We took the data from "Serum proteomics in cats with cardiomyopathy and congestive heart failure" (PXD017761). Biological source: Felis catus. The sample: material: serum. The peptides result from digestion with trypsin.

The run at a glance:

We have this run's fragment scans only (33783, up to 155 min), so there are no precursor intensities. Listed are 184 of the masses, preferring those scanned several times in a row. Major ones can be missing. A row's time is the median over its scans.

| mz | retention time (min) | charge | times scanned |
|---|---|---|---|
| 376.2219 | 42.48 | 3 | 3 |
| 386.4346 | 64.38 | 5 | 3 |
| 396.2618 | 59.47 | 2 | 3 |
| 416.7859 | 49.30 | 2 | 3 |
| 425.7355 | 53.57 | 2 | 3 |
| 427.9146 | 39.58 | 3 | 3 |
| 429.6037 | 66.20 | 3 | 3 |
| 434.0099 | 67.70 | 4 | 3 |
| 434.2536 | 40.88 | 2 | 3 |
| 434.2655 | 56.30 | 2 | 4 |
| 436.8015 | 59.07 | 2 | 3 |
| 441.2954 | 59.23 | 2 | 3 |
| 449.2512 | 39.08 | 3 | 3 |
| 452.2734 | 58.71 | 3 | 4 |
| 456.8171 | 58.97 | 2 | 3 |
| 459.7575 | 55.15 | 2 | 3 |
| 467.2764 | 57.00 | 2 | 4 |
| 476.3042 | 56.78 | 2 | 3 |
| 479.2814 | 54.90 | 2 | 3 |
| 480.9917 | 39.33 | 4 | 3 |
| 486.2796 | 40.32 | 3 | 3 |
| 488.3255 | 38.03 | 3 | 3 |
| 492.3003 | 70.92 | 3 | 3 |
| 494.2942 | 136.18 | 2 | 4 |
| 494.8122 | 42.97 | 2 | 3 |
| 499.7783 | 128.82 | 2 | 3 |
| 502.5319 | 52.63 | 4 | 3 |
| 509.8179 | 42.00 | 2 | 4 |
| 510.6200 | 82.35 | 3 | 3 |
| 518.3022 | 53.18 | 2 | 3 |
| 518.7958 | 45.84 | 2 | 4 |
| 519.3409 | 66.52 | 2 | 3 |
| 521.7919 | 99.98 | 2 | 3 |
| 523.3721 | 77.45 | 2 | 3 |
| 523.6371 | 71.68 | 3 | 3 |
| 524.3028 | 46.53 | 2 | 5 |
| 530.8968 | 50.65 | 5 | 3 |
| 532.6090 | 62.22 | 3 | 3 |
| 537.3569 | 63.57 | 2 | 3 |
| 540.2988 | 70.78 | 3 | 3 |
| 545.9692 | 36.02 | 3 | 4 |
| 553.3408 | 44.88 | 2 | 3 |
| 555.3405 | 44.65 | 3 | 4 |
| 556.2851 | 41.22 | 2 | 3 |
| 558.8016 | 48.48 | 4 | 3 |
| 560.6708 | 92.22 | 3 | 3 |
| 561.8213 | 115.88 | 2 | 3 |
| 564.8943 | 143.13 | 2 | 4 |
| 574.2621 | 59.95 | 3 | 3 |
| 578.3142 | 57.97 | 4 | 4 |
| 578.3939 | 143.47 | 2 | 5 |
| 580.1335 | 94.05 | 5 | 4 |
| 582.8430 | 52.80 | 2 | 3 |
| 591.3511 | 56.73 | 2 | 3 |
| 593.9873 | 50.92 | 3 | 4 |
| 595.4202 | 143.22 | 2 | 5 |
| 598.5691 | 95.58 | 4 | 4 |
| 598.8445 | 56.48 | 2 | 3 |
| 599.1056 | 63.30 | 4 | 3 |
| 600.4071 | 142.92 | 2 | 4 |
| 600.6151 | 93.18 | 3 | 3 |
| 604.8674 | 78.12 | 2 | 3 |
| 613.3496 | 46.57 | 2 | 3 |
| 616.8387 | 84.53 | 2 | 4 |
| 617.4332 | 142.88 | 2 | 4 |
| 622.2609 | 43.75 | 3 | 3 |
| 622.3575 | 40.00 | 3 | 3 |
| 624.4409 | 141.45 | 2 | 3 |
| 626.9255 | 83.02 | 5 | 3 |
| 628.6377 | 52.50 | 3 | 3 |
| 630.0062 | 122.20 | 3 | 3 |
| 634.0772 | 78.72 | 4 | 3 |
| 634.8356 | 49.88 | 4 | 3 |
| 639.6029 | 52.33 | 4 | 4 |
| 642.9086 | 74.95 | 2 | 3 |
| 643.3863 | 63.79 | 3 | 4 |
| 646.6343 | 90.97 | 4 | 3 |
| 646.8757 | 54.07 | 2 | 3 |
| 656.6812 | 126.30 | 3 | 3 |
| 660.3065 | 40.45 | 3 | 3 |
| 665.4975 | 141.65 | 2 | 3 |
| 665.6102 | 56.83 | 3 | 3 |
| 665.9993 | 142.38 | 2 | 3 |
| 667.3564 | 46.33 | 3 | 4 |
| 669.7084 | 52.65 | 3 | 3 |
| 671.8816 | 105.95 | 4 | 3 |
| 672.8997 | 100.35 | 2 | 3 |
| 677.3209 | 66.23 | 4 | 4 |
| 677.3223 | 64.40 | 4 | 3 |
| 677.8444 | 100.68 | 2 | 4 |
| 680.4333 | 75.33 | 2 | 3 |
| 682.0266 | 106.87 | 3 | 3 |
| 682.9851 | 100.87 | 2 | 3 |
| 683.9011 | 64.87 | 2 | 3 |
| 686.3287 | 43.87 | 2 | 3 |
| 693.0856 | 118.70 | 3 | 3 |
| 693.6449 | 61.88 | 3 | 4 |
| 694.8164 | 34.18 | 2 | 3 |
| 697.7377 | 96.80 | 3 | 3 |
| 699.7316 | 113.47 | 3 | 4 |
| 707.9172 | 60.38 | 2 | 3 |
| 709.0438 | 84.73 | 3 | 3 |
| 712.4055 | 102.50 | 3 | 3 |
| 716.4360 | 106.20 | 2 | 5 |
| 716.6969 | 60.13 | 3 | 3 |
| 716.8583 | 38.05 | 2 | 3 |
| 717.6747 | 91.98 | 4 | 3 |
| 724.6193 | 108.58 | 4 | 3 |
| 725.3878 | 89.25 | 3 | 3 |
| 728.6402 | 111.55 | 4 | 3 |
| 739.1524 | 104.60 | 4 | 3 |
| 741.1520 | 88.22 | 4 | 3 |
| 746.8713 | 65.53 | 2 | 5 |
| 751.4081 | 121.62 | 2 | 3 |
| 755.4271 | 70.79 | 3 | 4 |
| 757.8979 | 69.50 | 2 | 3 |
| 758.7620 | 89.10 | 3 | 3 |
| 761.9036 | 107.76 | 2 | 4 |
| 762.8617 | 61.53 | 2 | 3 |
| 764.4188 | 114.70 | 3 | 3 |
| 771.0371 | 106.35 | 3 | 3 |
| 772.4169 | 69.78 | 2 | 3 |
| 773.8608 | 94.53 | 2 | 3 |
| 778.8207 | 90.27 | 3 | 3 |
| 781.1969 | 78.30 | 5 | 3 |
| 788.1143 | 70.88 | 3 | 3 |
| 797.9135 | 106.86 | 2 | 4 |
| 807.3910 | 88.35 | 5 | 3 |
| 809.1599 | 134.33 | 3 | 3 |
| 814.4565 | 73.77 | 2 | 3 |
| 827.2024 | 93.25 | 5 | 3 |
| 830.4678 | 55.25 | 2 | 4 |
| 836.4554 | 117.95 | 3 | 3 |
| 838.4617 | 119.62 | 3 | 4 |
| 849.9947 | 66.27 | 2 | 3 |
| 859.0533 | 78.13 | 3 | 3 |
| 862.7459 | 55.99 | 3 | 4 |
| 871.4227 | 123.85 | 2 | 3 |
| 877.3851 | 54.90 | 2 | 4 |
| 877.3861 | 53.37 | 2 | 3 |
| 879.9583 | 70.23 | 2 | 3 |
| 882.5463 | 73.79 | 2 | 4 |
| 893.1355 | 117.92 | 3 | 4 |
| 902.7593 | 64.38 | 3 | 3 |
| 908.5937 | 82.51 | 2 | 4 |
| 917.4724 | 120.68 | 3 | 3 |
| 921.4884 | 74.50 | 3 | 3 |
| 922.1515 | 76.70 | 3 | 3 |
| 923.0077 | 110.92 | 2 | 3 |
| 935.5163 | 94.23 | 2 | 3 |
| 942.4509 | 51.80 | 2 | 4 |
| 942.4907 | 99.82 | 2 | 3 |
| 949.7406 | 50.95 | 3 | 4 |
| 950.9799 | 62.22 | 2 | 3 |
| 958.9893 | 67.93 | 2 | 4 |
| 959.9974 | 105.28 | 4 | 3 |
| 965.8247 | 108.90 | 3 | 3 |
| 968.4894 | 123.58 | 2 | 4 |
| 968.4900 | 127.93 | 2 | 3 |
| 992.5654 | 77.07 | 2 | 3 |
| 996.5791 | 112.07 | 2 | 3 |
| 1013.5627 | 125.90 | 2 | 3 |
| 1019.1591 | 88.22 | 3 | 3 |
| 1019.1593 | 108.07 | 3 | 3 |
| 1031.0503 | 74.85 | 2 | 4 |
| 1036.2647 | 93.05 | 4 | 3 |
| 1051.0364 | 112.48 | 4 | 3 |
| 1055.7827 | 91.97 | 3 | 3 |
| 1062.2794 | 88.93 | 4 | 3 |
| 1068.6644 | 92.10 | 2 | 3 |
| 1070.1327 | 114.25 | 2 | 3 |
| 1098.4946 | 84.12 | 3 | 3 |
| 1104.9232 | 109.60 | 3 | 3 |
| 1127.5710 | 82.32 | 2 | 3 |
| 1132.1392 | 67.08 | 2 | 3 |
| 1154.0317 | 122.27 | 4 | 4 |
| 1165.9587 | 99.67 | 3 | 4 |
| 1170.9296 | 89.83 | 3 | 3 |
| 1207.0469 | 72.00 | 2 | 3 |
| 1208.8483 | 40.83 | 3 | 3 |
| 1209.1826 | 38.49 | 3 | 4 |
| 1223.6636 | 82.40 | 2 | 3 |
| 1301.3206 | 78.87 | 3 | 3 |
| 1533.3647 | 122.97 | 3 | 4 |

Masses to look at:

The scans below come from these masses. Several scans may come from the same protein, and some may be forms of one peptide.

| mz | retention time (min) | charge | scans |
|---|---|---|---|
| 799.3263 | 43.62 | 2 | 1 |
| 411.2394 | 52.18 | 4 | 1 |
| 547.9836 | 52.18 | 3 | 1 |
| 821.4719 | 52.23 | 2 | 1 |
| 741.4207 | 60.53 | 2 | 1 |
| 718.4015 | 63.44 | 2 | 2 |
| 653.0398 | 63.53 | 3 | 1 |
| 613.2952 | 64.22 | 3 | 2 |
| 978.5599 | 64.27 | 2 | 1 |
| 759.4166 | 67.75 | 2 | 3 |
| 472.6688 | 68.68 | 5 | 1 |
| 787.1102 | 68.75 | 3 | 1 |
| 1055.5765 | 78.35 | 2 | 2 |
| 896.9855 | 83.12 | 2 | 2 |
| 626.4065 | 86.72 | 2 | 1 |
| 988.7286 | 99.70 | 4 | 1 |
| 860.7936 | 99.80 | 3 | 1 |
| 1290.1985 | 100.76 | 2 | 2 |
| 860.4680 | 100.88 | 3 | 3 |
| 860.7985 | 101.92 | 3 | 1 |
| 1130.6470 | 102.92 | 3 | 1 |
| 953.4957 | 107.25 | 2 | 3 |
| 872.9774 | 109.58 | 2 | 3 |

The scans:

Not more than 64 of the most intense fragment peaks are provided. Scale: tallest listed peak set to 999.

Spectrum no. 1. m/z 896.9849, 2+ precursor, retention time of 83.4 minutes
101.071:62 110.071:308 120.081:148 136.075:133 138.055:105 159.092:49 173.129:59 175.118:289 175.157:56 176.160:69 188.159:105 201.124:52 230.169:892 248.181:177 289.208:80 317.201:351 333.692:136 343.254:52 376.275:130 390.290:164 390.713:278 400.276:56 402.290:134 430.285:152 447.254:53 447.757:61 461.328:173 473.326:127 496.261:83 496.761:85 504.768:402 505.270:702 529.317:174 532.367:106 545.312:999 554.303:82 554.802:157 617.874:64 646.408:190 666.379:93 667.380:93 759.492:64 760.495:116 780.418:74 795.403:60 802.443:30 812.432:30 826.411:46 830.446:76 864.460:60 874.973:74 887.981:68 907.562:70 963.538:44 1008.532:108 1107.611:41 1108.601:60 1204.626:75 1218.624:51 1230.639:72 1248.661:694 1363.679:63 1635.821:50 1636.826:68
Assignments: 175.118 = y1 +R | 864.460 = y8 | 1248.661 = y12 | 1363.679 = y13 +D | 317.201 = b1 +(tmt)-S | 430.285 = b2 +I | 545.312 = b3 +D | 830.446 = b6 +PTS | 1218.624 = b10 | 1230.639 = y12-H2O | 812.432 = b6-H2O | 289.208 = a1 | 402.290 = a2 | 887.981 = prec-H2O++ | 230.169 = cleaved tag
Peptide candidates:
1. (tmt)-SIDPTSVMGTSLTVR	secure, 99%
Source protein: Alpha-2-macroglobulin (A2M, A0ABI7YCN6)

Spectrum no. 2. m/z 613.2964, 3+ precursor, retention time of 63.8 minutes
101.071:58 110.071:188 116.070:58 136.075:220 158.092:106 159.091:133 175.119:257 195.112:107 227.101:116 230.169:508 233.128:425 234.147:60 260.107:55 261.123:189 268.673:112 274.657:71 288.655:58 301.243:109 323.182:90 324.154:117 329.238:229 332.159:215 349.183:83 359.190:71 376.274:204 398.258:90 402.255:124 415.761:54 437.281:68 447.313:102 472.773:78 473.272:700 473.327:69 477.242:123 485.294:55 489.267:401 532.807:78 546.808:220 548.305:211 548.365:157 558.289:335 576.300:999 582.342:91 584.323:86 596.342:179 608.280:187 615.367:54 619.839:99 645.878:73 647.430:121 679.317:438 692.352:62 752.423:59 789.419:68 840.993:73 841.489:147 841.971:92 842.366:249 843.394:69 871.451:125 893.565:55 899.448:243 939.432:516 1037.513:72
Assignments: 175.119 = y1 +R | 349.183 = y3 +SS | 477.242 = y4 +Q | 608.280 = y5 +M | 679.317 = y6 +A | 939.432 = y8 +PY | 329.238 = b1 +(tmt)-V | 489.267 = b2 +C(cam) | 576.300 = b3 +S | 899.448 = b6 +PPE | 158.092 = y1-NH3 | 332.159 = y3-NH3 | 558.289 = b3-H2O | 301.243 = a1 | 548.305 = a3 | 871.451 = a6 | 195.112 = internal PP | 227.101 = internal PE | 233.128 = internal PY-CO | 260.107 = internal MQ | 261.123 = internal PY | 324.154 = internal PPE | 101.071 = imm. Q | 136.075 = imm. Y | 230.169 = cleaved tag
Peptide candidates:
1. (tmt)-VC(cam)SPPEPYAMQSSR	secure, 99%
Source protein: Alpha-2-macroglobulin (A2M, A0ABI7YCN6)

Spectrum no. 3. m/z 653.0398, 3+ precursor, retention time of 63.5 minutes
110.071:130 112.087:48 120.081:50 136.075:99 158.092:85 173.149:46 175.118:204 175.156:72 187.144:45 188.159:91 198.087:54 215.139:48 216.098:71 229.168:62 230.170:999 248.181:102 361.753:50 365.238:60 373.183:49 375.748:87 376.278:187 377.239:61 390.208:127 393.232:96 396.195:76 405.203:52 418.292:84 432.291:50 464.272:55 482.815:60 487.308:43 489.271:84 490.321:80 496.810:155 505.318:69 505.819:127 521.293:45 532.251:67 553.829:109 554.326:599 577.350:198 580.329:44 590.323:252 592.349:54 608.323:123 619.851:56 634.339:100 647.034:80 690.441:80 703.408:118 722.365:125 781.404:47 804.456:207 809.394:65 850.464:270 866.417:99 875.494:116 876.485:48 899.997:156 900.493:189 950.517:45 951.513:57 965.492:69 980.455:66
Assignments: 376.278 = y1 +K(tmt) | 490.321 = y2 +N | 577.350 = y3 +S | 690.441 = y4 +L | 850.464 = y5 +C(cam) | 965.492 = y6 +N(deam) | 393.232 = b1 +(tmt)-Y | 375.748 = b2++ +K(tmt) | 432.291 = b3++ +I | 496.810 = b4++ +E | 554.326 = b5++ +N(deam) | 634.339 = b6++ +C(cam) | 365.238 = a1 | 647.034 = prec-H2O+++ | 136.075 = imm. Y | 230.170 = cleaved tag
Peptide candidates:
1. (tmt)-YK(tmt)IEN(deam)C(cam)LSNK(tmt)	secure, 99%
Source protein: Alpha-2-macroglobulin (A2M, A0ABI7YCN6)

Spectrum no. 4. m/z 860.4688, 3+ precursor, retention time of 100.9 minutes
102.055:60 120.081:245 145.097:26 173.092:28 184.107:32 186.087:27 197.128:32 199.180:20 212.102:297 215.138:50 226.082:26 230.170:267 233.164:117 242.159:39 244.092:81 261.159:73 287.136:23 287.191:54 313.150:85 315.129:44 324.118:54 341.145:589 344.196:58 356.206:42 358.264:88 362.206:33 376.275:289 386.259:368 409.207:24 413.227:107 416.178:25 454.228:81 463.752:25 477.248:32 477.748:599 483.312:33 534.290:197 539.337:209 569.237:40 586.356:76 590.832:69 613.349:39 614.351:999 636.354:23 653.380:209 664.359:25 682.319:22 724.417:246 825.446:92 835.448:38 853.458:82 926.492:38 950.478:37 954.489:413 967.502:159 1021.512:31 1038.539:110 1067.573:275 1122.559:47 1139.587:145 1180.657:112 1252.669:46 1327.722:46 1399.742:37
Assignments: 376.275 = y1 +K(tmt) | 539.337 = y2 +Y | 653.380 = y3 +N | 724.417 = y4 +A | 853.458 = y5 +E | 967.502 = y6 +N | 1038.539 = y7 +A | 1139.587 = y8 +T | 1252.669 = y9 +I | 1399.742 = y10 +F | 287.191 = b1 +(tmt)-G | 386.259 = b2 +V | 483.312 = b3 +P | 614.351 = b4 +M | 825.446 = b6 +PN | 954.489 = b7 +E | 1067.573 = b8 +L | 1180.657 = b9 +I | 1327.722 = b10 +F | 636.354 = y3-NH3 | 835.448 = y5-H2O | 950.478 = y6-NH3 | 1021.512 = y7-NH3 | 1122.559 = y8-NH3 | 926.492 = y14-NH3++ | 358.264 = a2 | 586.356 = a4 | 145.097 = internal TA-CO | 173.092 = internal TA | 184.107 = internal PN-CO | 186.087 = internal AN | 197.128 = internal VP | 212.102 = internal PN | 215.138 = internal IT | 226.082 = internal NE-H2O | 233.164 = internal IF-CO | 244.092 = internal NE | 261.159 = internal IF | 287.136 = internal TAN | 315.129 = internal ANE | 341.145 = internal PNE | 344.196 = internal FIT-H2O | 362.206 = internal FIT | 416.178 = internal TANE | 454.228 = internal PNEL | 569.237 = internal PMPNE | 682.319 = internal PMPNEL | 102.055 = imm. E | 120.081 = imm. F | 230.170 = cleaved tag
Peptide candidates:
1. (tmt)-GVPMPNELIFITANEANYK(tmt)	secure, 99%
Source protein: Alpha-2-macroglobulin (A2M, A0ABI7YCN6)

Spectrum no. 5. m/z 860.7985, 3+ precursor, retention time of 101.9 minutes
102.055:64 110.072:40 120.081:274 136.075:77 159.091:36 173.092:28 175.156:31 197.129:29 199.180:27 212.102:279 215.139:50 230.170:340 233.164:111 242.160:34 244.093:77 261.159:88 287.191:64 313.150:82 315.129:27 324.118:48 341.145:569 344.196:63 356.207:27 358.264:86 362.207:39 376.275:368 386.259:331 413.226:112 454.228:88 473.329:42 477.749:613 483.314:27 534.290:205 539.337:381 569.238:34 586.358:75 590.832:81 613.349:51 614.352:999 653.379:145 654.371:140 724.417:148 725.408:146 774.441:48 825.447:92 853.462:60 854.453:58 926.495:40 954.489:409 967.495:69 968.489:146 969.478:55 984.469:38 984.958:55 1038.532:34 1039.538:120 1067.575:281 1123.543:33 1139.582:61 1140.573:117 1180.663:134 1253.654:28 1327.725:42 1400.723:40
Against scan 4, the neutral mass is about 0.99 Da heavier. Shared peaks include that scan's b8, b9, b10, y1, y2, y3, y4 and y5. Shifted by that mass: that scan's y6 to 968.489, y8 to 1140.573, y9 to 1253.654, y10 to 1400.723.
Assignments: 376.275 = y1 +K(tmt) | 539.337 = y2 +Y | 653.379 = y3 +N | 724.417 = y4 +A | 853.462 = y5 +E | 968.489 = y6 +N(deam) | 1140.573 = y8 +TA | 1253.654 = y9 +I | 1400.723 = y10 +F | 287.191 = b1 +(tmt)-G | 386.259 = b2 +V | 483.314 = b3 +P | 614.352 = b4 +M | 825.447 = b6 +PN | 954.489 = b7 +E | 1067.575 = b8 +L | 1180.663 = b9 +I | 1327.725 = b10 +F | 1123.543 = y8-NH3 | 358.264 = a2 | 586.358 = a4 | 926.495 = a7 | 173.092 = internal TA | 197.129 = internal VP | 212.102 = internal PN | 215.139 = internal IT | 233.164 = internal IF-CO | 244.093 = internal NE | 261.159 = internal IF | 315.129 = internal EAN | 341.145 = internal PNE | 344.196 = internal FIT-H2O | 362.207 = internal FIT | 454.228 = internal PNEL | 569.238 = internal PMPNE | 102.055 = imm. E | 120.081 = imm. F | 136.075 = imm. Y | 230.170 = cleaved tag
Peptide candidates:
1. (tmt)-GVPMPNELIFITAN(deam)EANYK(tmt)	probable, 85%
2. (tmt)-GVPMPNELIFITANEAN(deam)YK(tmt)	outside chance, 15%
Source protein: Alpha-2-macroglobulin (A2M, A0ABI7YCN6)

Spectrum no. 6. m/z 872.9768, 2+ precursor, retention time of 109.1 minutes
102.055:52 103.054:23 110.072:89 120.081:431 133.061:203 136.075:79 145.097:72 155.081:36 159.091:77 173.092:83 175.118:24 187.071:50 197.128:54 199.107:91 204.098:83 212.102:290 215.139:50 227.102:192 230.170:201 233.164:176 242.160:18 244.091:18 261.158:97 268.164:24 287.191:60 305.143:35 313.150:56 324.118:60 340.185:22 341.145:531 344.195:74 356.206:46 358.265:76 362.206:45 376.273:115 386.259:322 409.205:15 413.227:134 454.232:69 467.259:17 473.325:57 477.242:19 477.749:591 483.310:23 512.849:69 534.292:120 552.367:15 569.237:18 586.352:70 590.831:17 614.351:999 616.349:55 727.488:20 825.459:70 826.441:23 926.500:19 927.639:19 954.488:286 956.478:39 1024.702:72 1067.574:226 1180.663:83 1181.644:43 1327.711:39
Relative to scan 4, this peptide measures about 834.45 Da lighter. Shared peaks include scan 4's b1, b2, b3, b4, b7, b8, b9 and b10. Shifted by that mass: that scan's y6 to 133.061 (y1 here), y7 to 204.098 (y2 here), y8 to 305.143 (y3 here).
Assignments: 133.061 = y1 +N | 204.098 = y2 +A | 305.143 = y3 +T | 287.191 = b1 +(tmt)-G | 386.259 = b2 +V | 483.310 = b3 +P | 614.351 = b4 +M | 954.488 = b7 +PNE | 1067.574 = b8 +L | 1180.663 = b9 +I | 1327.711 = b10 +F | 187.071 = y2-NH3 | 358.265 = a2 | 586.352 = a4 | 926.500 = a7 | 145.097 = internal TA-CO | 155.081 = internal TA-H2O | 173.092 = internal TA | 197.128 = internal VP | 212.102 = internal PN | 215.139 = internal IT | 233.164 = internal IF-CO | 244.091 = internal NE | 261.158 = internal IF | 341.145 = internal PNE | 344.195 = internal FIT-H2O | 362.206 = internal FIT | 454.232 = internal PNEL | 569.237 = internal PMPNE | 102.055 = imm. E | 120.081 = imm. F | 230.170 = cleaved tag
Peptide candidates:
1. (tmt)-GVPMPNELIFITAN	secure, 99%
Source protein: Alpha-2-macroglobulin (A2M, A0ABI7YCN6)

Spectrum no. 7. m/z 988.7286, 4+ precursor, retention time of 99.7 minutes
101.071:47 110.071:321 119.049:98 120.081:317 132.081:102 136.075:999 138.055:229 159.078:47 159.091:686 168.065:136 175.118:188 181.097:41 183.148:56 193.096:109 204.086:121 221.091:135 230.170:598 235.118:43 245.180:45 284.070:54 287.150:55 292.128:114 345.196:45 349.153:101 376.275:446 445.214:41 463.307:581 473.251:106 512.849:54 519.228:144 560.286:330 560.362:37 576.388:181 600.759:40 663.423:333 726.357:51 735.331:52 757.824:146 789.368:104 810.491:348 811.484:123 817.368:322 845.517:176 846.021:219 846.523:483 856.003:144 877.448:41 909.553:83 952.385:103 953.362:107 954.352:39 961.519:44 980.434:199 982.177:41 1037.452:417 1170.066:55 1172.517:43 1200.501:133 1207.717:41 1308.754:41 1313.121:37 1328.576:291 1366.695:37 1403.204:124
Assignments: 376.275 = y1 +K(tmt) | 463.307 = y2 +S | 576.388 = y3 +L | 663.423 = y4 +S | 810.491 = y5 +F | 909.553 = y6 +V | 1207.717 = y9 +ANL | 1308.754 = y10 +T | 345.196 = b1 +(tmt)-D | 473.251 = b2 +Q | 560.286 = b3 +S | 817.368 = b5 +PC(cam) | 980.434 = b6 +Y | 1037.452 = b7 +G | 1200.501 = b8 +Y | 1328.576 = b9 +Q | 789.368 = a5 | 1172.517 = a8 | 159.078 = internal SA | 193.096 = internal YG-CO | 221.091 = internal YG | 292.128 = internal YQ | 101.071 = imm. Q | 110.071 = imm. H | 120.081 = imm. F | 136.075 = imm. Y | 159.091 = imm. W | 230.170 = cleaved tag
Peptide candidates:
1. (tmt)-DQSPC(cam)YGYQWVSAENEEAYHTANLVFSLSK(tmt)	secure, 99%
Source protein: Alpha-2-macroglobulin (A2M, A0ABI7YCN6)

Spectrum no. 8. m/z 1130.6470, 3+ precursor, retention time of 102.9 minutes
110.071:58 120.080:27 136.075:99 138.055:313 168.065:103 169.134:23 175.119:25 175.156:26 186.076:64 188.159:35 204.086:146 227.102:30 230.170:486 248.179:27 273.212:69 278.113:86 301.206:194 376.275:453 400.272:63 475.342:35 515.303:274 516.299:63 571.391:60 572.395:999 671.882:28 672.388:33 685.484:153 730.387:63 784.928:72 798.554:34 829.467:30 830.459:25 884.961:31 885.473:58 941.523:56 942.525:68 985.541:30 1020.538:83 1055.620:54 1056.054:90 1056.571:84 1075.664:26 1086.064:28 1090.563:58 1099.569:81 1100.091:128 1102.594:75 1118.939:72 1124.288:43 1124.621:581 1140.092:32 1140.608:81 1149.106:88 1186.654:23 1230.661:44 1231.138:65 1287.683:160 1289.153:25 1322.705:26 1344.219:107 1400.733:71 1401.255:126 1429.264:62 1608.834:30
Assignments: 376.275 = y1 +K(tmt) | 475.342 = y2 +V | 572.395 = y3 +P | 685.484 = y4 +L | 798.554 = y5 +L | 1075.664 = y7 +YN | 301.206 = b1 +(tmt)-A | 400.272 = b2 +V | 515.303 = b3 +D | 730.387 = b5 +QS | 829.467 = b6 +V | 942.525 = b7 +L | 1055.620 = b8 +L | 1186.654 = b9 +M | 671.882 = b10++ +R | 273.212 = a1 | 1124.288 = prec-NH3+++ | 136.075 = imm. Y | 230.170 = cleaved tag | 672.388 = b10++ isotope | 1124.621 = prec-NH3+++ isotope
Peptide candidates:
1. (tmt)-AVDQSVLLMRP(ox)EAELSAASVYNLLPVK(tmt) with an M+2 precursor	uncertain, 40%
2. (tmt)-AVDQSVLLM(ox)RPEAELSAASVYNLLPVK(tmt) with an M+2 precursor	uncertain, 40%
3. (tmt)-AVDQSVLLMRPEAELSAASVYNLLP(ox)VK(tmt) with an M+2 precursor	outside chance, 10%
Source protein: Alpha-2-macroglobulin (A2M, A0ABI7YCN6)

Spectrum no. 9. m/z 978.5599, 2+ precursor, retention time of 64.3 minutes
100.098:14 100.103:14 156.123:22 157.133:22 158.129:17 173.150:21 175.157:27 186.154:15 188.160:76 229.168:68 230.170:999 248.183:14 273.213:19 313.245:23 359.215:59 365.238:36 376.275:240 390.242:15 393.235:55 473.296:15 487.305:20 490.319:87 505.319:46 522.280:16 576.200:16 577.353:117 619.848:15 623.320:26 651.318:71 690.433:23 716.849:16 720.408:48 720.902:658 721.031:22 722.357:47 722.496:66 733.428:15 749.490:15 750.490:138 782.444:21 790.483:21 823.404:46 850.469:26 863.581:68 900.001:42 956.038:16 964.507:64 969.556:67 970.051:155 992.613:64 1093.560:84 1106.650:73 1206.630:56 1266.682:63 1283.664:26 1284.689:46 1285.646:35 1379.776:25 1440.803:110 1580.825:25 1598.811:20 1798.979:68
Relative to scan 3, the neutral mass is about 0.99 Da lighter. Shared peaks include scan 3's b1, y1, y2, y3, y4 and y5. Shifted by that mass: that scan's y6 to 964.507.
Assignments: 376.275 = y1 +K(tmt) | 490.319 = y2 +N | 577.353 = y3 +S | 690.433 = y4 +L | 850.469 = y5 +C(cam) | 964.507 = y6 +N | 1093.560 = y7 +E | 1206.630 = y8 +I | 782.444 = y9++ +K(tmt) | 393.235 = b1 +(tmt)-Y | 750.490 = b2 +K(tmt) | 863.581 = b3 +I | 992.613 = b4 +E | 1106.650 = b5 +N | 1266.682 = b6 +C(cam) | 1379.776 = b7 +L | 1580.825 = b9 +SN | 473.296 = y2-NH3 | 365.238 = a1 | 722.496 = a2 | 969.556 = prec-H2O++ | 970.051 = prec-NH3++ | 230.170 = cleaved tag
Peptide candidates:
1. (tmt)-YK(tmt)IENC(cam)LSNK(tmt)	secure, 99%
Source protein: Alpha-2-macroglobulin (A2M, A0ABI7YCN6)

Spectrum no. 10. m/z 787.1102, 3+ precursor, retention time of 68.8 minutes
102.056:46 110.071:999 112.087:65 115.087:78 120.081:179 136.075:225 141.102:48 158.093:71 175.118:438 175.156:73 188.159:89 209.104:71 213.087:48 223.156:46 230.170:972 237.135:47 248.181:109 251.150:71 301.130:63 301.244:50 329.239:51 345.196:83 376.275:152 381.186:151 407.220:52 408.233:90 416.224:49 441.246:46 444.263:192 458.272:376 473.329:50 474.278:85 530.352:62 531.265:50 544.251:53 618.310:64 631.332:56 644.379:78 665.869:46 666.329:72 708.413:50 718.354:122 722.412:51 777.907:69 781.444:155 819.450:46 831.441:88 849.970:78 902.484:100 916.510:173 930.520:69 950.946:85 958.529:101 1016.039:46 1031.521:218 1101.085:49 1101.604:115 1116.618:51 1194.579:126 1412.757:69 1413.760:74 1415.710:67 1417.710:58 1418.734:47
Assignments: 175.118 = y1 +R | 819.450 = y7 | 916.510 = y8 +P | 1116.618 = y10 +SL | 1412.757 = y13 +PAQ | 958.529 = y17++ | 1016.039 = y18++ +D | 329.239 = b1 +(tmt)-V | 444.263 = b2 +D | 644.379 = b4 +LS | 474.278 = b6++ +FR | 665.869 = b10++ | 722.412 = b11++ +L | 849.970 = b14++ +PAS | 158.093 = y1-NH3 | 408.233 = y3-NH3 | 930.520 = b6-NH3 | 301.244 = a1 | 781.444 = prec-NH3+++ | 223.156 = internal HL-CO | 237.135 = internal HV | 251.150 = internal HL | 110.071 = imm. H | 112.087 = imm. R-NH3 | 120.081 = imm. F | 230.170 = cleaved tag | 1413.760 = y13 isotope
Peptide candidates:
1. (tmt)-VDLSFRPAQSLPASHVHLR	secure, 99%
Source protein: Alpha-2-macroglobulin (A2M, A0ABI7YCN6)

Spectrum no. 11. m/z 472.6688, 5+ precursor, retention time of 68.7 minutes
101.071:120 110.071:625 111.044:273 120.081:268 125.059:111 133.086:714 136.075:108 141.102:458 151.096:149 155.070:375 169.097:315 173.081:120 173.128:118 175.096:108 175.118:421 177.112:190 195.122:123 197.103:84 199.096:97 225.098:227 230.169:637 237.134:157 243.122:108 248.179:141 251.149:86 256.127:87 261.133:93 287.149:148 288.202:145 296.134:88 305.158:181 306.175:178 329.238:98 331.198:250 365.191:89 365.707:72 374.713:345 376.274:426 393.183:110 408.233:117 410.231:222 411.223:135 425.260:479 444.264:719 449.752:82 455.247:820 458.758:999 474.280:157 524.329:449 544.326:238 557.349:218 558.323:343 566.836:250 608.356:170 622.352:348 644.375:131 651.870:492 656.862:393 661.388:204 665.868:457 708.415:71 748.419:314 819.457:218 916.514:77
Same neutral mass as scan 10, at another charge and at about the same time. Recurring here: scan 10's b1, b2, b4, b6++, b10++, y1, y7 and y8.
Assignments: 175.118 = y1 +R | 288.202 = y2 +L | 425.260 = y3 +H | 524.329 = y4 +V | 661.388 = y5 +H | 331.198 = y5++ | 748.419 = y6 +S | 374.713 = y6++ | 819.457 = y7 +A | 410.231 = y7++ | 916.514 = y8 +P | 458.758 = y8++ | 306.175 = y8+++ | 329.238 = b1 +(tmt)-V | 444.264 = b2 +D | 557.349 = b3 +L | 644.375 = b4 +S | 474.280 = b6++ +FR | 558.323 = b8++ +PA | 622.352 = b9++ +Q | 665.868 = b10++ +S | 408.233 = y3-NH3 | 365.707 = y6-H2O++ | 449.752 = y8-H2O++ | 656.862 = b10-H2O++ | 141.102 = internal PA-CO | 169.097 = internal PA | 197.103 = internal SH-CO | 225.098 = internal SH | 237.134 = internal HV | 251.149 = internal HL | 256.127 = internal PAS | 296.134 = internal ASH | 101.071 = imm. Q | 110.071 = imm. H | 120.081 = imm. F | 230.169 = cleaved tag
Peptide candidates:
1. (tmt)-VDLSFRPAQSLPASHVHLR	secure, 99%
Source protein: Alpha-2-macroglobulin (A2M, A0ABI7YCN6)

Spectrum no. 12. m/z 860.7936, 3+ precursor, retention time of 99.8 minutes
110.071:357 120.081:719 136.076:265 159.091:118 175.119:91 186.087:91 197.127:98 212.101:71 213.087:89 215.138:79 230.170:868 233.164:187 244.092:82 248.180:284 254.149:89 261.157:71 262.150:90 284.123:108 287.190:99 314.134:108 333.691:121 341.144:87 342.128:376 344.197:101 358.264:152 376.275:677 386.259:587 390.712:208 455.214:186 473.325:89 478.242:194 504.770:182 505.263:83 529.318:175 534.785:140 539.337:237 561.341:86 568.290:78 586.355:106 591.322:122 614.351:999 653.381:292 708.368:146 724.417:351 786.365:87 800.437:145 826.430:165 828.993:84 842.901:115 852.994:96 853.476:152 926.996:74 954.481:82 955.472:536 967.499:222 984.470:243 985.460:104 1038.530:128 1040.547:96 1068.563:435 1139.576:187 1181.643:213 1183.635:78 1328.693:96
Same precursor as scan 5, but 2 min earlier. A modification may sit on another residue here, which would move the fragments between the two sites. Shared peaks include that scan's b1, b2, b4, y1, y2, y3 and y4.
Assignments: 376.275 = y1 +K(tmt) | 539.337 = y2 +Y | 653.381 = y3 +N | 724.417 = y4 +A | 967.499 = y6 +NE | 1038.530 = y7 +A | 1139.576 = y8 +T | 287.190 = b1 +(tmt)-G | 386.259 = b2 +V | 614.351 = b4 +PM | 826.430 = b6 +PN(deam) | 955.472 = b7 +E | 1068.563 = b8 +L | 1181.643 = b9 +I | 1328.693 = b10 +F | 358.264 = a2 | 586.355 = a4 | 186.087 = internal AN | 197.127 = internal VP | 213.087 = internal PN(deam) | 215.138 = internal IT | 233.164 = internal IF-CO | 244.092 = internal NE | 261.157 = internal IF | 342.128 = internal PN(deam)E | 455.214 = internal PN(deam)EL | 120.081 = imm. F | 136.076 = imm. Y | 230.170 = cleaved tag
Peptide candidates:
1. (tmt)-GVPMPN(deam)ELIFITANEANYK(tmt)	probable, 95%
Source protein: Alpha-2-macroglobulin (A2M, A0ABI7YCN6)

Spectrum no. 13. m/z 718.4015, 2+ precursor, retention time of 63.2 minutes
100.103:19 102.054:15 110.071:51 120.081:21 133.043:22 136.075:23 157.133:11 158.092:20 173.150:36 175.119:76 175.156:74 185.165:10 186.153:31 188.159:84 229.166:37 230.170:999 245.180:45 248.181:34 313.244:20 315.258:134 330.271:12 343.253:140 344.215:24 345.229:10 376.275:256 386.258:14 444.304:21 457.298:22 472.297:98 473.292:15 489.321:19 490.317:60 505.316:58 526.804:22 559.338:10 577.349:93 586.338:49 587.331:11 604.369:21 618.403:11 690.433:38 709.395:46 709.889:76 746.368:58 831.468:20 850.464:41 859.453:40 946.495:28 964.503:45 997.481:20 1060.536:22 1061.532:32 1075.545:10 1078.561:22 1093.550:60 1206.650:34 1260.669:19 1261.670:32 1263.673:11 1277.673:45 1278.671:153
Against scan 9, the neutral mass is about 520.32 Da lighter. The peaks in common include scan 9's y1, y2, y3, y4, y5, y6 and y7. Shifted by that mass: scan 9's b4 to 472.297 (b2 here), b5 to 586.338 (b3 here), b6 to 746.368 (b4 here), b7 to 859.453 (b5 here).
Assignments: 376.275 = y1 +K(tmt) | 490.317 = y2 +N | 577.349 = y3 +S | 690.433 = y4 +L | 850.464 = y5 +C(cam) | 964.503 = y6 +N | 1093.550 = y7 +E | 343.253 = b1 +(tmt)-I | 472.297 = b2 +E | 586.338 = b3 +N | 746.368 = b4 +C(cam) | 859.453 = b5 +L | 1060.536 = b7 +SN | 473.292 = y2-NH3 | 559.338 = y3-H2O | 1075.545 = y7-H2O | 315.258 = a1 | 444.304 = a2 | 709.395 = prec-H2O++ | 709.889 = prec-NH3++ | 102.054 = imm. E | 133.043 = imm. C(cam) | 230.170 = cleaved tag
Peptide candidates:
1. (tmt)-IENC(cam)LSNK(tmt)	secure, 99%
Source protein: Alpha-2-macroglobulin (A2M, A0ABI7YCN6)

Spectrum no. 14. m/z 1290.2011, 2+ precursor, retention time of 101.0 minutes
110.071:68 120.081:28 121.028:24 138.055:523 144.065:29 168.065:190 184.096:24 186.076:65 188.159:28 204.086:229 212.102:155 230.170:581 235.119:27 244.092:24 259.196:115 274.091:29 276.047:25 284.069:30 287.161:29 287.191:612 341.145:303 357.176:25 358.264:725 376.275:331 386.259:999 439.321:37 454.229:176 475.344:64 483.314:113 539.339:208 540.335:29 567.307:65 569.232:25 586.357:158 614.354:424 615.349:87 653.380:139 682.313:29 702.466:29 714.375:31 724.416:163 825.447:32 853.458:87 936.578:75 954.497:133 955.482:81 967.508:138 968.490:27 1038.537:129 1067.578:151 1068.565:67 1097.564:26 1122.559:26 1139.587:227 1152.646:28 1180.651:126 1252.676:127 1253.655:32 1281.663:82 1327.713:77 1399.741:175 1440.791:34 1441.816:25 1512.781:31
The same neutral mass as scan 4, in a different charge state and at about the same time. Recurring here: that scan's y3, y4, y5, y6, y7, y8, y9 and y10.
Assignments: 376.275 = y1 +K(tmt) | 539.339 = y2 +Y | 653.380 = y3 +N | 724.416 = y4 +A | 853.458 = y5 +E | 967.508 = y6 +N | 1038.537 = y7 +A | 1139.587 = y8 +T | 1252.676 = y9 +I | 1399.741 = y10 +F | 1097.564 = y17++ | 287.191 = b1 +(tmt)-G | 386.259 = b2 +V | 483.314 = b3 +P | 614.354 = b4 +M | 825.447 = b6 +PN | 954.497 = b7 +E | 1067.578 = b8 +L | 1180.651 = b9 +I | 1327.713 = b10 +F | 1440.791 = b11 +I | 1122.559 = y8-NH3 | 259.196 = a1 | 358.264 = a2 | 586.357 = a4 | 212.102 = internal PN | 244.092 = internal NE | 341.145 = internal PNE | 357.176 = internal NEL | 454.229 = internal PNEL | 120.081 = imm. F | 230.170 = cleaved tag
Peptide candidates:
1. (tmt)-GVPMPNELIFITANEANYK(tmt)	secure, 99%
Source protein: Alpha-2-macroglobulin (A2M, A0ABI7YCN6)

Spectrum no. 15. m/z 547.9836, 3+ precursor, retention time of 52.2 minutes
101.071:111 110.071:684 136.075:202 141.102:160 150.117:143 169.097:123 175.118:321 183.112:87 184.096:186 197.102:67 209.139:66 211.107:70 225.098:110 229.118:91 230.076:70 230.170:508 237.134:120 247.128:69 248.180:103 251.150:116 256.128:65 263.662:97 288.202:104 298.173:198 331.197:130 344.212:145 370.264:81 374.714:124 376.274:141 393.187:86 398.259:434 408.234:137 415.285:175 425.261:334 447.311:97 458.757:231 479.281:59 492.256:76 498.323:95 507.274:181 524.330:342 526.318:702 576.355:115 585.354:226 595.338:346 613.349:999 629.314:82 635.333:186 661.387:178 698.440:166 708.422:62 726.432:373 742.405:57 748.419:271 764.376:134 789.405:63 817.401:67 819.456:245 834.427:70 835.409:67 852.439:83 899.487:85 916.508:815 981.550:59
Against scan 11, the neutral mass is about 717.38 Da lighter. The peaks in common include scan 11's y4, y5, y5++, y6, y6++, y7, y8 and y8++.
Assignments: 175.118 = y1 +R | 288.202 = y2 +L | 425.261 = y3 +H | 524.330 = y4 +V | 661.387 = y5 +H | 331.197 = y5++ | 748.419 = y6 +S | 374.714 = y6++ | 819.456 = y7 +A | 916.508 = y8 +P | 458.757 = y8++ | 398.259 = b2 +(tmt)-PA | 526.318 = b3 +Q | 613.349 = b4 +S | 726.432 = b5 +L | 981.550 = b8 +PAS | 408.234 = y3-NH3 | 899.487 = y8-NH3 | 595.338 = b4-H2O | 708.422 = b5-H2O | 370.264 = a2 | 498.323 = a3 | 585.354 = a4 | 698.440 = a5 | 141.102 = internal PA-CO | 169.097 = internal PA | 197.102 = internal SH-CO | 209.139 = internal HV-CO | 225.098 = internal SH | 237.134 = internal HV | 251.150 = internal HL | 256.128 = internal PAS | 298.173 = internal SLP | 393.187 = internal PASH | 492.256 = internal PASHV | 629.314 = internal PASHVH | 101.071 = imm. Q | 110.071 = imm. H | 230.170 = cleaved tag
Peptide candidates:
1. (tmt)-PAQSLPASHVHLR	secure, 99%
Source protein: Alpha-2-macroglobulin (A2M, A0ABI7YCN6)

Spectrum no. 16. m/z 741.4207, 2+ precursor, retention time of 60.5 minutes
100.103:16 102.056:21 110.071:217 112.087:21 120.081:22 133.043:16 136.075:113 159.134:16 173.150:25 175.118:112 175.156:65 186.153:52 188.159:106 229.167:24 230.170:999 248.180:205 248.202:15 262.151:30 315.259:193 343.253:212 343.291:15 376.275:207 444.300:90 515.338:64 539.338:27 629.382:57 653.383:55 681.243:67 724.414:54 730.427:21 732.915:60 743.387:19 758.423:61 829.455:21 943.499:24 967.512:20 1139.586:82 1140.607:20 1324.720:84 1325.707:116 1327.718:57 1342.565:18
Compared with scan 4, this peptide measures about 1097.56 Da lighter. Recurring here: scan 4's y1, y2, y3, y4, y6 and y8.
Assignments: 376.275 = y1 +K(tmt) | 539.338 = y2 +Y | 653.383 = y3 +N | 724.414 = y4 +A | 967.512 = y6 +NE | 1139.586 = y8 +TA | 343.253 = b1 +(tmt)-I | 444.300 = b2 +T | 515.338 = b3 +A | 629.382 = b4 +N | 758.423 = b5 +E | 829.455 = b6 +A | 943.499 = b7 +N | 315.259 = a1 | 730.427 = a5 | 732.915 = prec-NH3++ | 102.056 = imm. E | 136.075 = imm. Y | 230.170 = cleaved tag
Peptide candidates:
1. (tmt)-ITANEANYK(tmt)	secure, 99%
Source protein: Alpha-2-macroglobulin (A2M, A0ABI7YCN6)

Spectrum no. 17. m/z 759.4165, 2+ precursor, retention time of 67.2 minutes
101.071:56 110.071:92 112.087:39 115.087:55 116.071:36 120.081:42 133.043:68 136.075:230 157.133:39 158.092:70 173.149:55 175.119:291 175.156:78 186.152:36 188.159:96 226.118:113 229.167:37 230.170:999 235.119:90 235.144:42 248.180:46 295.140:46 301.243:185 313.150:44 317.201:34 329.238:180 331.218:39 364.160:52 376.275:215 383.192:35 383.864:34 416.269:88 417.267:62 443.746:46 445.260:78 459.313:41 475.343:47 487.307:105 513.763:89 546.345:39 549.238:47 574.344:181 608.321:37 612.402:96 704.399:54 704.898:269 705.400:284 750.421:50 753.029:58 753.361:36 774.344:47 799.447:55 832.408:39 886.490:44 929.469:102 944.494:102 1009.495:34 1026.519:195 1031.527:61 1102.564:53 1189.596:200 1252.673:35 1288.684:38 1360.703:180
Assignments: 175.119 = y1 +R | 944.494 = y8 | 1031.527 = y9 +S | 1102.564 = y10 +A | 1189.596 = y11 +S | 329.238 = b1 +(tmt)-V | 416.269 = b2 +S | 487.307 = b3 +A | 574.344 = b4 +S | 799.447 = b6 +PQ | 158.092 = y1-NH3 | 301.243 = a1 | 459.313 = a3 | 546.345 = a4 | 295.140 = internal SPQ-H2O | 313.150 = internal SPQ | 101.071 = imm. Q | 112.087 = imm. R-NH3 | 133.043 = imm. C(cam) | 230.170 = cleaved tag
Peptide candidates:
1. (tmt)-VSASPQSLC(cam)ALR	secure, 99%
Source protein: Alpha-2-macroglobulin (A2M, A0ABI7YCN6)

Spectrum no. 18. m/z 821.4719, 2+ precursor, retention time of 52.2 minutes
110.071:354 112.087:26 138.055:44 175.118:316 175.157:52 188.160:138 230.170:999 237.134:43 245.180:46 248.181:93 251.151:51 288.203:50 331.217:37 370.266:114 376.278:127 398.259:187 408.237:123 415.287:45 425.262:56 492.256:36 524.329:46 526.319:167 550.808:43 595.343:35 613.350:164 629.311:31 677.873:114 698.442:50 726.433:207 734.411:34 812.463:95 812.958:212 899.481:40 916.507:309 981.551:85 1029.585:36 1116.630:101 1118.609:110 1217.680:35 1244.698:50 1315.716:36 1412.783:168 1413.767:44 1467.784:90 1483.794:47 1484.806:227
The same neutral mass as scan 15, in a different charge state and at about the same time. Shared peaks include scan 15's b4, b5, b8, y1, y2, y3, y4 and y8.
Assignments: 175.118 = y1 +R | 288.203 = y2 +L | 425.262 = y3 +H | 524.329 = y4 +V | 916.507 = y8 | 1029.585 = y9 +L | 1116.630 = y10 +S | 1244.698 = y11 +Q | 1315.716 = y12 +A | 398.259 = b2 +(tmt)-PA | 526.319 = b3 +Q | 613.350 = b4 +S | 726.433 = b5 +L | 981.551 = b8 +PAS | 1118.609 = b9 +H | 1217.680 = b10 +V | 677.873 = b11++ +H | 734.411 = b12++ +L | 408.237 = y3-NH3 | 899.481 = y8-NH3 | 595.343 = b4-H2O | 550.808 = b9-H2O++ | 370.266 = a2 | 698.442 = a5 | 812.463 = prec-H2O++ | 812.958 = prec-NH3++ | 237.134 = internal HV | 251.151 = internal HL | 492.256 = internal PASHV | 629.311 = internal PASHVH | 110.071 = imm. H | 112.087 = imm. R-NH3 | 230.170 = cleaved tag
Peptide candidates:
1. (tmt)-PAQSLPASHVHLR	secure, 99%
Source protein: Alpha-2-macroglobulin (A2M, A0ABI7YCN6)

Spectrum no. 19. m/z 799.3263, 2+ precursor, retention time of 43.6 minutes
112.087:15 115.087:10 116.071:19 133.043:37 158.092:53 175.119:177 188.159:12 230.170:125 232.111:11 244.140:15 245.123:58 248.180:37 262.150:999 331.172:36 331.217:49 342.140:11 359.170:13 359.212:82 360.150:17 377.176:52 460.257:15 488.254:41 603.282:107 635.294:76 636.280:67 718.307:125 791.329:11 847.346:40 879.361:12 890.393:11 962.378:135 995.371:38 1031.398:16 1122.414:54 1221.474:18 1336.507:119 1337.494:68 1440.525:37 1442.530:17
Assignments: 175.119 = y1 +R | 262.150 = y2 +S | 377.176 = y3 +N(deam) | 636.280 = y5 +C(cam)V | 995.371 = y8 +DED | 359.212 = b1 +(tmt)-E | 488.254 = b2 +E | 603.282 = b3 +D | 718.307 = b4 +D | 847.346 = b5 +E | 962.378 = b6 +D | 1122.414 = b7 +C(cam) | 1221.474 = b8 +V | 1336.507 = b9 +N(deam) | 158.092 = y1-NH3 | 244.140 = y2-H2O | 245.123 = y2-NH3 | 359.170 = y3-H2O | 360.150 = y3-NH3 | 331.217 = a1 | 460.257 = a2 | 112.087 = imm. R-NH3 | 133.043 = imm. C(cam) | 230.170 = cleaved tag
Peptide candidates:
1. (tmt)-EEDDEDC(cam)VN(deam)SR	secure, 99%
Source protein: Alpha-2-macroglobulin (A2M, A0ABI7YCN6)

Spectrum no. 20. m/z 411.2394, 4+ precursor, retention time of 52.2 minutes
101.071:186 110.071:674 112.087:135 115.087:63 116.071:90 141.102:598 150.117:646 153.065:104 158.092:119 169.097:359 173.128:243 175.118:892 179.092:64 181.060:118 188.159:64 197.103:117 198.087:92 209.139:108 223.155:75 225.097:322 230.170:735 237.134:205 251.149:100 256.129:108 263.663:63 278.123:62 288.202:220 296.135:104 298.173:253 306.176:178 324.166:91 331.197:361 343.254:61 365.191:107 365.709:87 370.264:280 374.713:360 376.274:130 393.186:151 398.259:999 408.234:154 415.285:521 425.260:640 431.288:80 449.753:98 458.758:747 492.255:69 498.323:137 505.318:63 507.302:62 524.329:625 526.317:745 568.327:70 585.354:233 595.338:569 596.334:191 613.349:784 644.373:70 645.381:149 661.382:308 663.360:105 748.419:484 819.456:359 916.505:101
The same neutral mass as scan 15, at another charge and at about the same time. The peaks in common include that scan's y4, y5, y5++, y6, y6++, y7, y8 and y8++.
Assignments: 175.118 = y1 +R | 288.202 = y2 +L | 425.260 = y3 +H | 524.329 = y4 +V | 661.382 = y5 +H | 331.197 = y5++ | 748.419 = y6 +S | 374.713 = y6++ | 819.456 = y7 +A | 916.505 = y8 +P | 458.758 = y8++ | 306.176 = y8+++ | 398.259 = b2 +(tmt)-PA | 526.317 = b3 +Q | 613.349 = b4 +S | 158.092 = y1-NH3 | 408.234 = y3-NH3 | 507.302 = y4-NH3 | 365.709 = y6-H2O++ | 449.753 = y8-H2O++ | 595.338 = b4-H2O | 370.264 = a2 | 498.323 = a3 | 585.354 = a4 | 141.102 = internal PA-CO | 169.097 = internal PA | 197.103 = internal SH-CO | 209.139 = internal HV-CO | 223.155 = internal HL-CO | 225.097 = internal SH | 237.134 = internal HV | 251.149 = internal HL | 256.129 = internal PAS | 278.123 = internal ASH-H2O | 296.135 = internal ASH | 298.173 = internal SLP | 324.166 = internal SHV | 393.186 = internal PASH | 492.255 = internal PASHV | 101.071 = imm. Q | 110.071 = imm. H | 112.087 = imm. R-NH3 | 230.170 = cleaved tag
Peptide candidates:
1. (tmt)-PAQSLPASHVHLR	secure, 99%
Source protein: Alpha-2-macroglobulin (A2M, A0ABI7YCN6)

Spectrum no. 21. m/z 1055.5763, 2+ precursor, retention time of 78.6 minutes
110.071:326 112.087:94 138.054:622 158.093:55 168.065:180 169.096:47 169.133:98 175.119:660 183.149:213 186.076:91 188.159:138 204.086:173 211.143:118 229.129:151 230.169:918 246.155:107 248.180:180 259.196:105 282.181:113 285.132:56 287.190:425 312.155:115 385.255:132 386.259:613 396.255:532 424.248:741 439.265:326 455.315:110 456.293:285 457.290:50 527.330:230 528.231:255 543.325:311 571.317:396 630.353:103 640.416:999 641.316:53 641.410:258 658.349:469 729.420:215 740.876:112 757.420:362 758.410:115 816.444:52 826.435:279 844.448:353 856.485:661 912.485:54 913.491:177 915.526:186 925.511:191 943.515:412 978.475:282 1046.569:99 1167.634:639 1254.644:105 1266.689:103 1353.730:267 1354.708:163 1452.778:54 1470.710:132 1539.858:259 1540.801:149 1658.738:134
Assignments: 175.119 = y1 +R | 246.155 = y2 +A | 456.293 = y4 +PI | 527.330 = y5 +A | 640.416 = y6 +I | 856.485 = y8 +TD | 1167.634 = y11 +PVD | 1266.689 = y12 +V | 1353.730 = y13 +S | 912.485 = y17++ | 287.190 = b1 +(tmt)-G | 424.248 = b2 +H | 571.317 = b3 +F | 658.349 = b4 +S | 757.420 = b5 +V | 844.448 = b6 +S | 943.515 = b7 +V | 158.093 = y1-NH3 | 229.129 = y2-NH3 | 439.265 = y4-NH3 | 826.435 = b6-H2O | 925.511 = b7-H2O | 259.196 = a1 | 396.255 = a2 | 543.325 = a3 | 630.353 = a4 | 729.420 = a5 | 915.526 = a7 | 1046.569 = prec-H2O++ | 169.096 = internal AP | 183.149 = internal PI-CO | 211.143 = internal PI | 282.181 = internal IAP | 285.132 = internal HF | 312.155 = internal PVD | 528.231 = internal PVDTD | 641.316 = internal PVDTDI | 110.071 = imm. H | 112.087 = imm. R-NH3 | 230.169 = cleaved tag
Peptide candidates:
1. (tmt)-GHFSVSVPVDTDIAPIAR	secure, 99%
Source protein: Alpha-2-macroglobulin (A2M, A0ABI7YCN6)

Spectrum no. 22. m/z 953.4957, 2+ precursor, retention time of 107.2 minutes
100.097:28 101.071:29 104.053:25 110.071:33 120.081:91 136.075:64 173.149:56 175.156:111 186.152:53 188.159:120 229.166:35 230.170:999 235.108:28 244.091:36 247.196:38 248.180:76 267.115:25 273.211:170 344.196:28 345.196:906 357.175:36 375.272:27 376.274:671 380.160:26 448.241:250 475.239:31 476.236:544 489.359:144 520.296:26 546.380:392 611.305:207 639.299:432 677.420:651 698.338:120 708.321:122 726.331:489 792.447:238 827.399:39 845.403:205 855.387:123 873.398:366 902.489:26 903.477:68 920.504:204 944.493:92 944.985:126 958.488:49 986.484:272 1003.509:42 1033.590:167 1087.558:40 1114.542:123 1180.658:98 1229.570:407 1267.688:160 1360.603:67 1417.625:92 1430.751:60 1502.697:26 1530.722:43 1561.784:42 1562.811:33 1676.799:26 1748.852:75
Assignments: 376.274 = y1 +K(tmt) | 489.359 = y2 +L | 546.380 = y3 +G | 677.420 = y4 +M | 792.447 = y5 +D | 920.504 = y6 +Q | 1033.590 = y7 +L | 1180.658 = y8 +F | 1267.688 = y9 +S | 1430.751 = y10 +Y | 1561.784 = y11 +M | 345.196 = b1 +(tmt)-D | 476.236 = b2 +M | 639.299 = b3 +Y | 726.331 = b4 +S | 873.398 = b5 +F | 986.484 = b6 +L | 1114.542 = b7 +Q | 1229.570 = b8 +D | 1360.603 = b9 +M | 1417.625 = b10 +G | 1530.722 = b11 +L | 902.489 = y6-H2O | 903.477 = y6-NH3 | 708.321 = b4-H2O | 855.387 = b5-H2O | 448.241 = a2 | 611.305 = a3 | 698.338 = a4 | 845.403 = a5 | 958.488 = a6 | 944.493 = prec-H2O++ | 944.985 = prec-NH3++ | 235.108 = internal SF | 244.091 = internal QD | 357.175 = internal LQD | 101.071 = imm. Q | 104.053 = imm. M | 120.081 = imm. F | 136.075 = imm. Y | 230.170 = cleaved tag
Peptide candidates:
1. (tmt)-DMYSFLQDMGLK(tmt)	secure, 99%
Source protein: Alpha-2-macroglobulin (A2M, A0ABI7YCN6)

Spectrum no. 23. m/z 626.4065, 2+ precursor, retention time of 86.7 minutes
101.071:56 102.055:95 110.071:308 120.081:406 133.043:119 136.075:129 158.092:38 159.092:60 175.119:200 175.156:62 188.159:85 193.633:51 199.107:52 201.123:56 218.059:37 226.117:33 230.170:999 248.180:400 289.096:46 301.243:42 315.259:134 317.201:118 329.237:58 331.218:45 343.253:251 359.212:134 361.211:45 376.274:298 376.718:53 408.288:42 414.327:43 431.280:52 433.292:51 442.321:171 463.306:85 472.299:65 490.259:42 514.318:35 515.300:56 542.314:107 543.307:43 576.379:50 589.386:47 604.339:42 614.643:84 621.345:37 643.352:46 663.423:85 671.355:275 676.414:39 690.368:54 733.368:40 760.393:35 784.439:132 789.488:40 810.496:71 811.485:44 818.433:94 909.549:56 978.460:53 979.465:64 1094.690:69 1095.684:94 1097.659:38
Relative to scan 7, the neutral mass is about 2700.09 Da lighter. Shared peaks include scan 7's y1, y2, y4, y5 and y6.
Assignments: 376.274 = y1 +K(tmt) | 463.306 = y2 +S | 663.423 = y4 +SL | 810.496 = y5 +F | 909.549 = y6 +V | 343.253 = b1 +(tmt)-L | 442.321 = b2 +V | 589.386 = b3 +F | 676.414 = b4 +S | 315.259 = a1 | 414.327 = a2 | 120.081 = imm. F | 230.170 = cleaved tag
Peptide candidates:
1. (tmt)-LVFSLSK(tmt)	secure, 98%
Source protein: Alpha-2-macroglobulin (A2M, A0ABI7YCN6)

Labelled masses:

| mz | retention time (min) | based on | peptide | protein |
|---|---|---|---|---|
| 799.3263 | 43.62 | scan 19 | (tmt)-EEDDEDC(cam)VN(deam)SR | A2M |
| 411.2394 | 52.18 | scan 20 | (tmt)-PAQSLPASHVHLR | A2M |
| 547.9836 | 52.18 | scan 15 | (tmt)-PAQSLPASHVHLR | A2M |
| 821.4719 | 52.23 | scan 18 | (tmt)-PAQSLPASHVHLR | A2M |
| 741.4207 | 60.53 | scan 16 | (tmt)-ITANEANYK(tmt) | A2M |
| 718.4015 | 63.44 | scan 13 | (tmt)-IENC(cam)LSNK(tmt) | A2M |
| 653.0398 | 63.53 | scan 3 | (tmt)-YK(tmt)IEN(deam)C(cam)LSNK(tmt) | A2M |
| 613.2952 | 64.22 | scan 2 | (tmt)-VC(cam)SPPEPYAMQSSR | A2M |
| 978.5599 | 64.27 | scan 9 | (tmt)-YK(tmt)IENC(cam)LSNK(tmt) | A2M |
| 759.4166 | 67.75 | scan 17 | (tmt)-VSASPQSLC(cam)ALR | A2M |
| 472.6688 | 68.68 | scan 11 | (tmt)-VDLSFRPAQSLPASHVHLR | A2M |
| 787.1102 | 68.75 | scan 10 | (tmt)-VDLSFRPAQSLPASHVHLR | A2M |
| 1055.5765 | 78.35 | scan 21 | (tmt)-GHFSVSVPVDTDIAPIAR | A2M |
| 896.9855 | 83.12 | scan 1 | (tmt)-SIDPTSVMGTSLTVR | A2M |
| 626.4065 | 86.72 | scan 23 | (tmt)-LVFSLSK(tmt) | A2M |
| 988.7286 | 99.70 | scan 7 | (tmt)-DQSPC(cam)YGYQWVSAENEEAYHTANLVFSLSK(tmt) | A2M |
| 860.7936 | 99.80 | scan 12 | (tmt)-GVPMPN(deam)ELIFITANEANYK(tmt) | A2M |
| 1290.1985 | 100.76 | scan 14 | (tmt)-GVPMPNELIFITANEANYK(tmt) | A2M |
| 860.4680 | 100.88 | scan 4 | (tmt)-GVPMPNELIFITANEANYK(tmt) | A2M |
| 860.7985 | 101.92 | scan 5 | (tmt)-GVPMPNELIFITAN(deam)EANYK(tmt) (site uncertain) | A2M |
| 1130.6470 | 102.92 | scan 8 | (tmt)-AVDQSVLLMRP(ox)EAELSAASVYNLLPVK(tmt) with an M+2 precursor (site uncertain) | A2M |
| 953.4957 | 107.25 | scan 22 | (tmt)-DMYSFLQDMGLK(tmt) | A2M |
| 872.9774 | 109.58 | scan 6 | (tmt)-GVPMPNELIFITAN | A2M |

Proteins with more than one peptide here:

- Scans 1, 2, 3, 4, 5, 6, 7, 8, 9, 10, 11, 12, 13, 14, 15, 16, 17, 18, 19, 20, 21, 22 and 23: 16 peptides of Alpha-2-macroglobulin (A2M, A0ABI7YCN6). These scans cover residues 365-383, 397-411, 416-445, 511-528, 547-614, 627-637, 656-667 and 679-692 of its 1464 residues.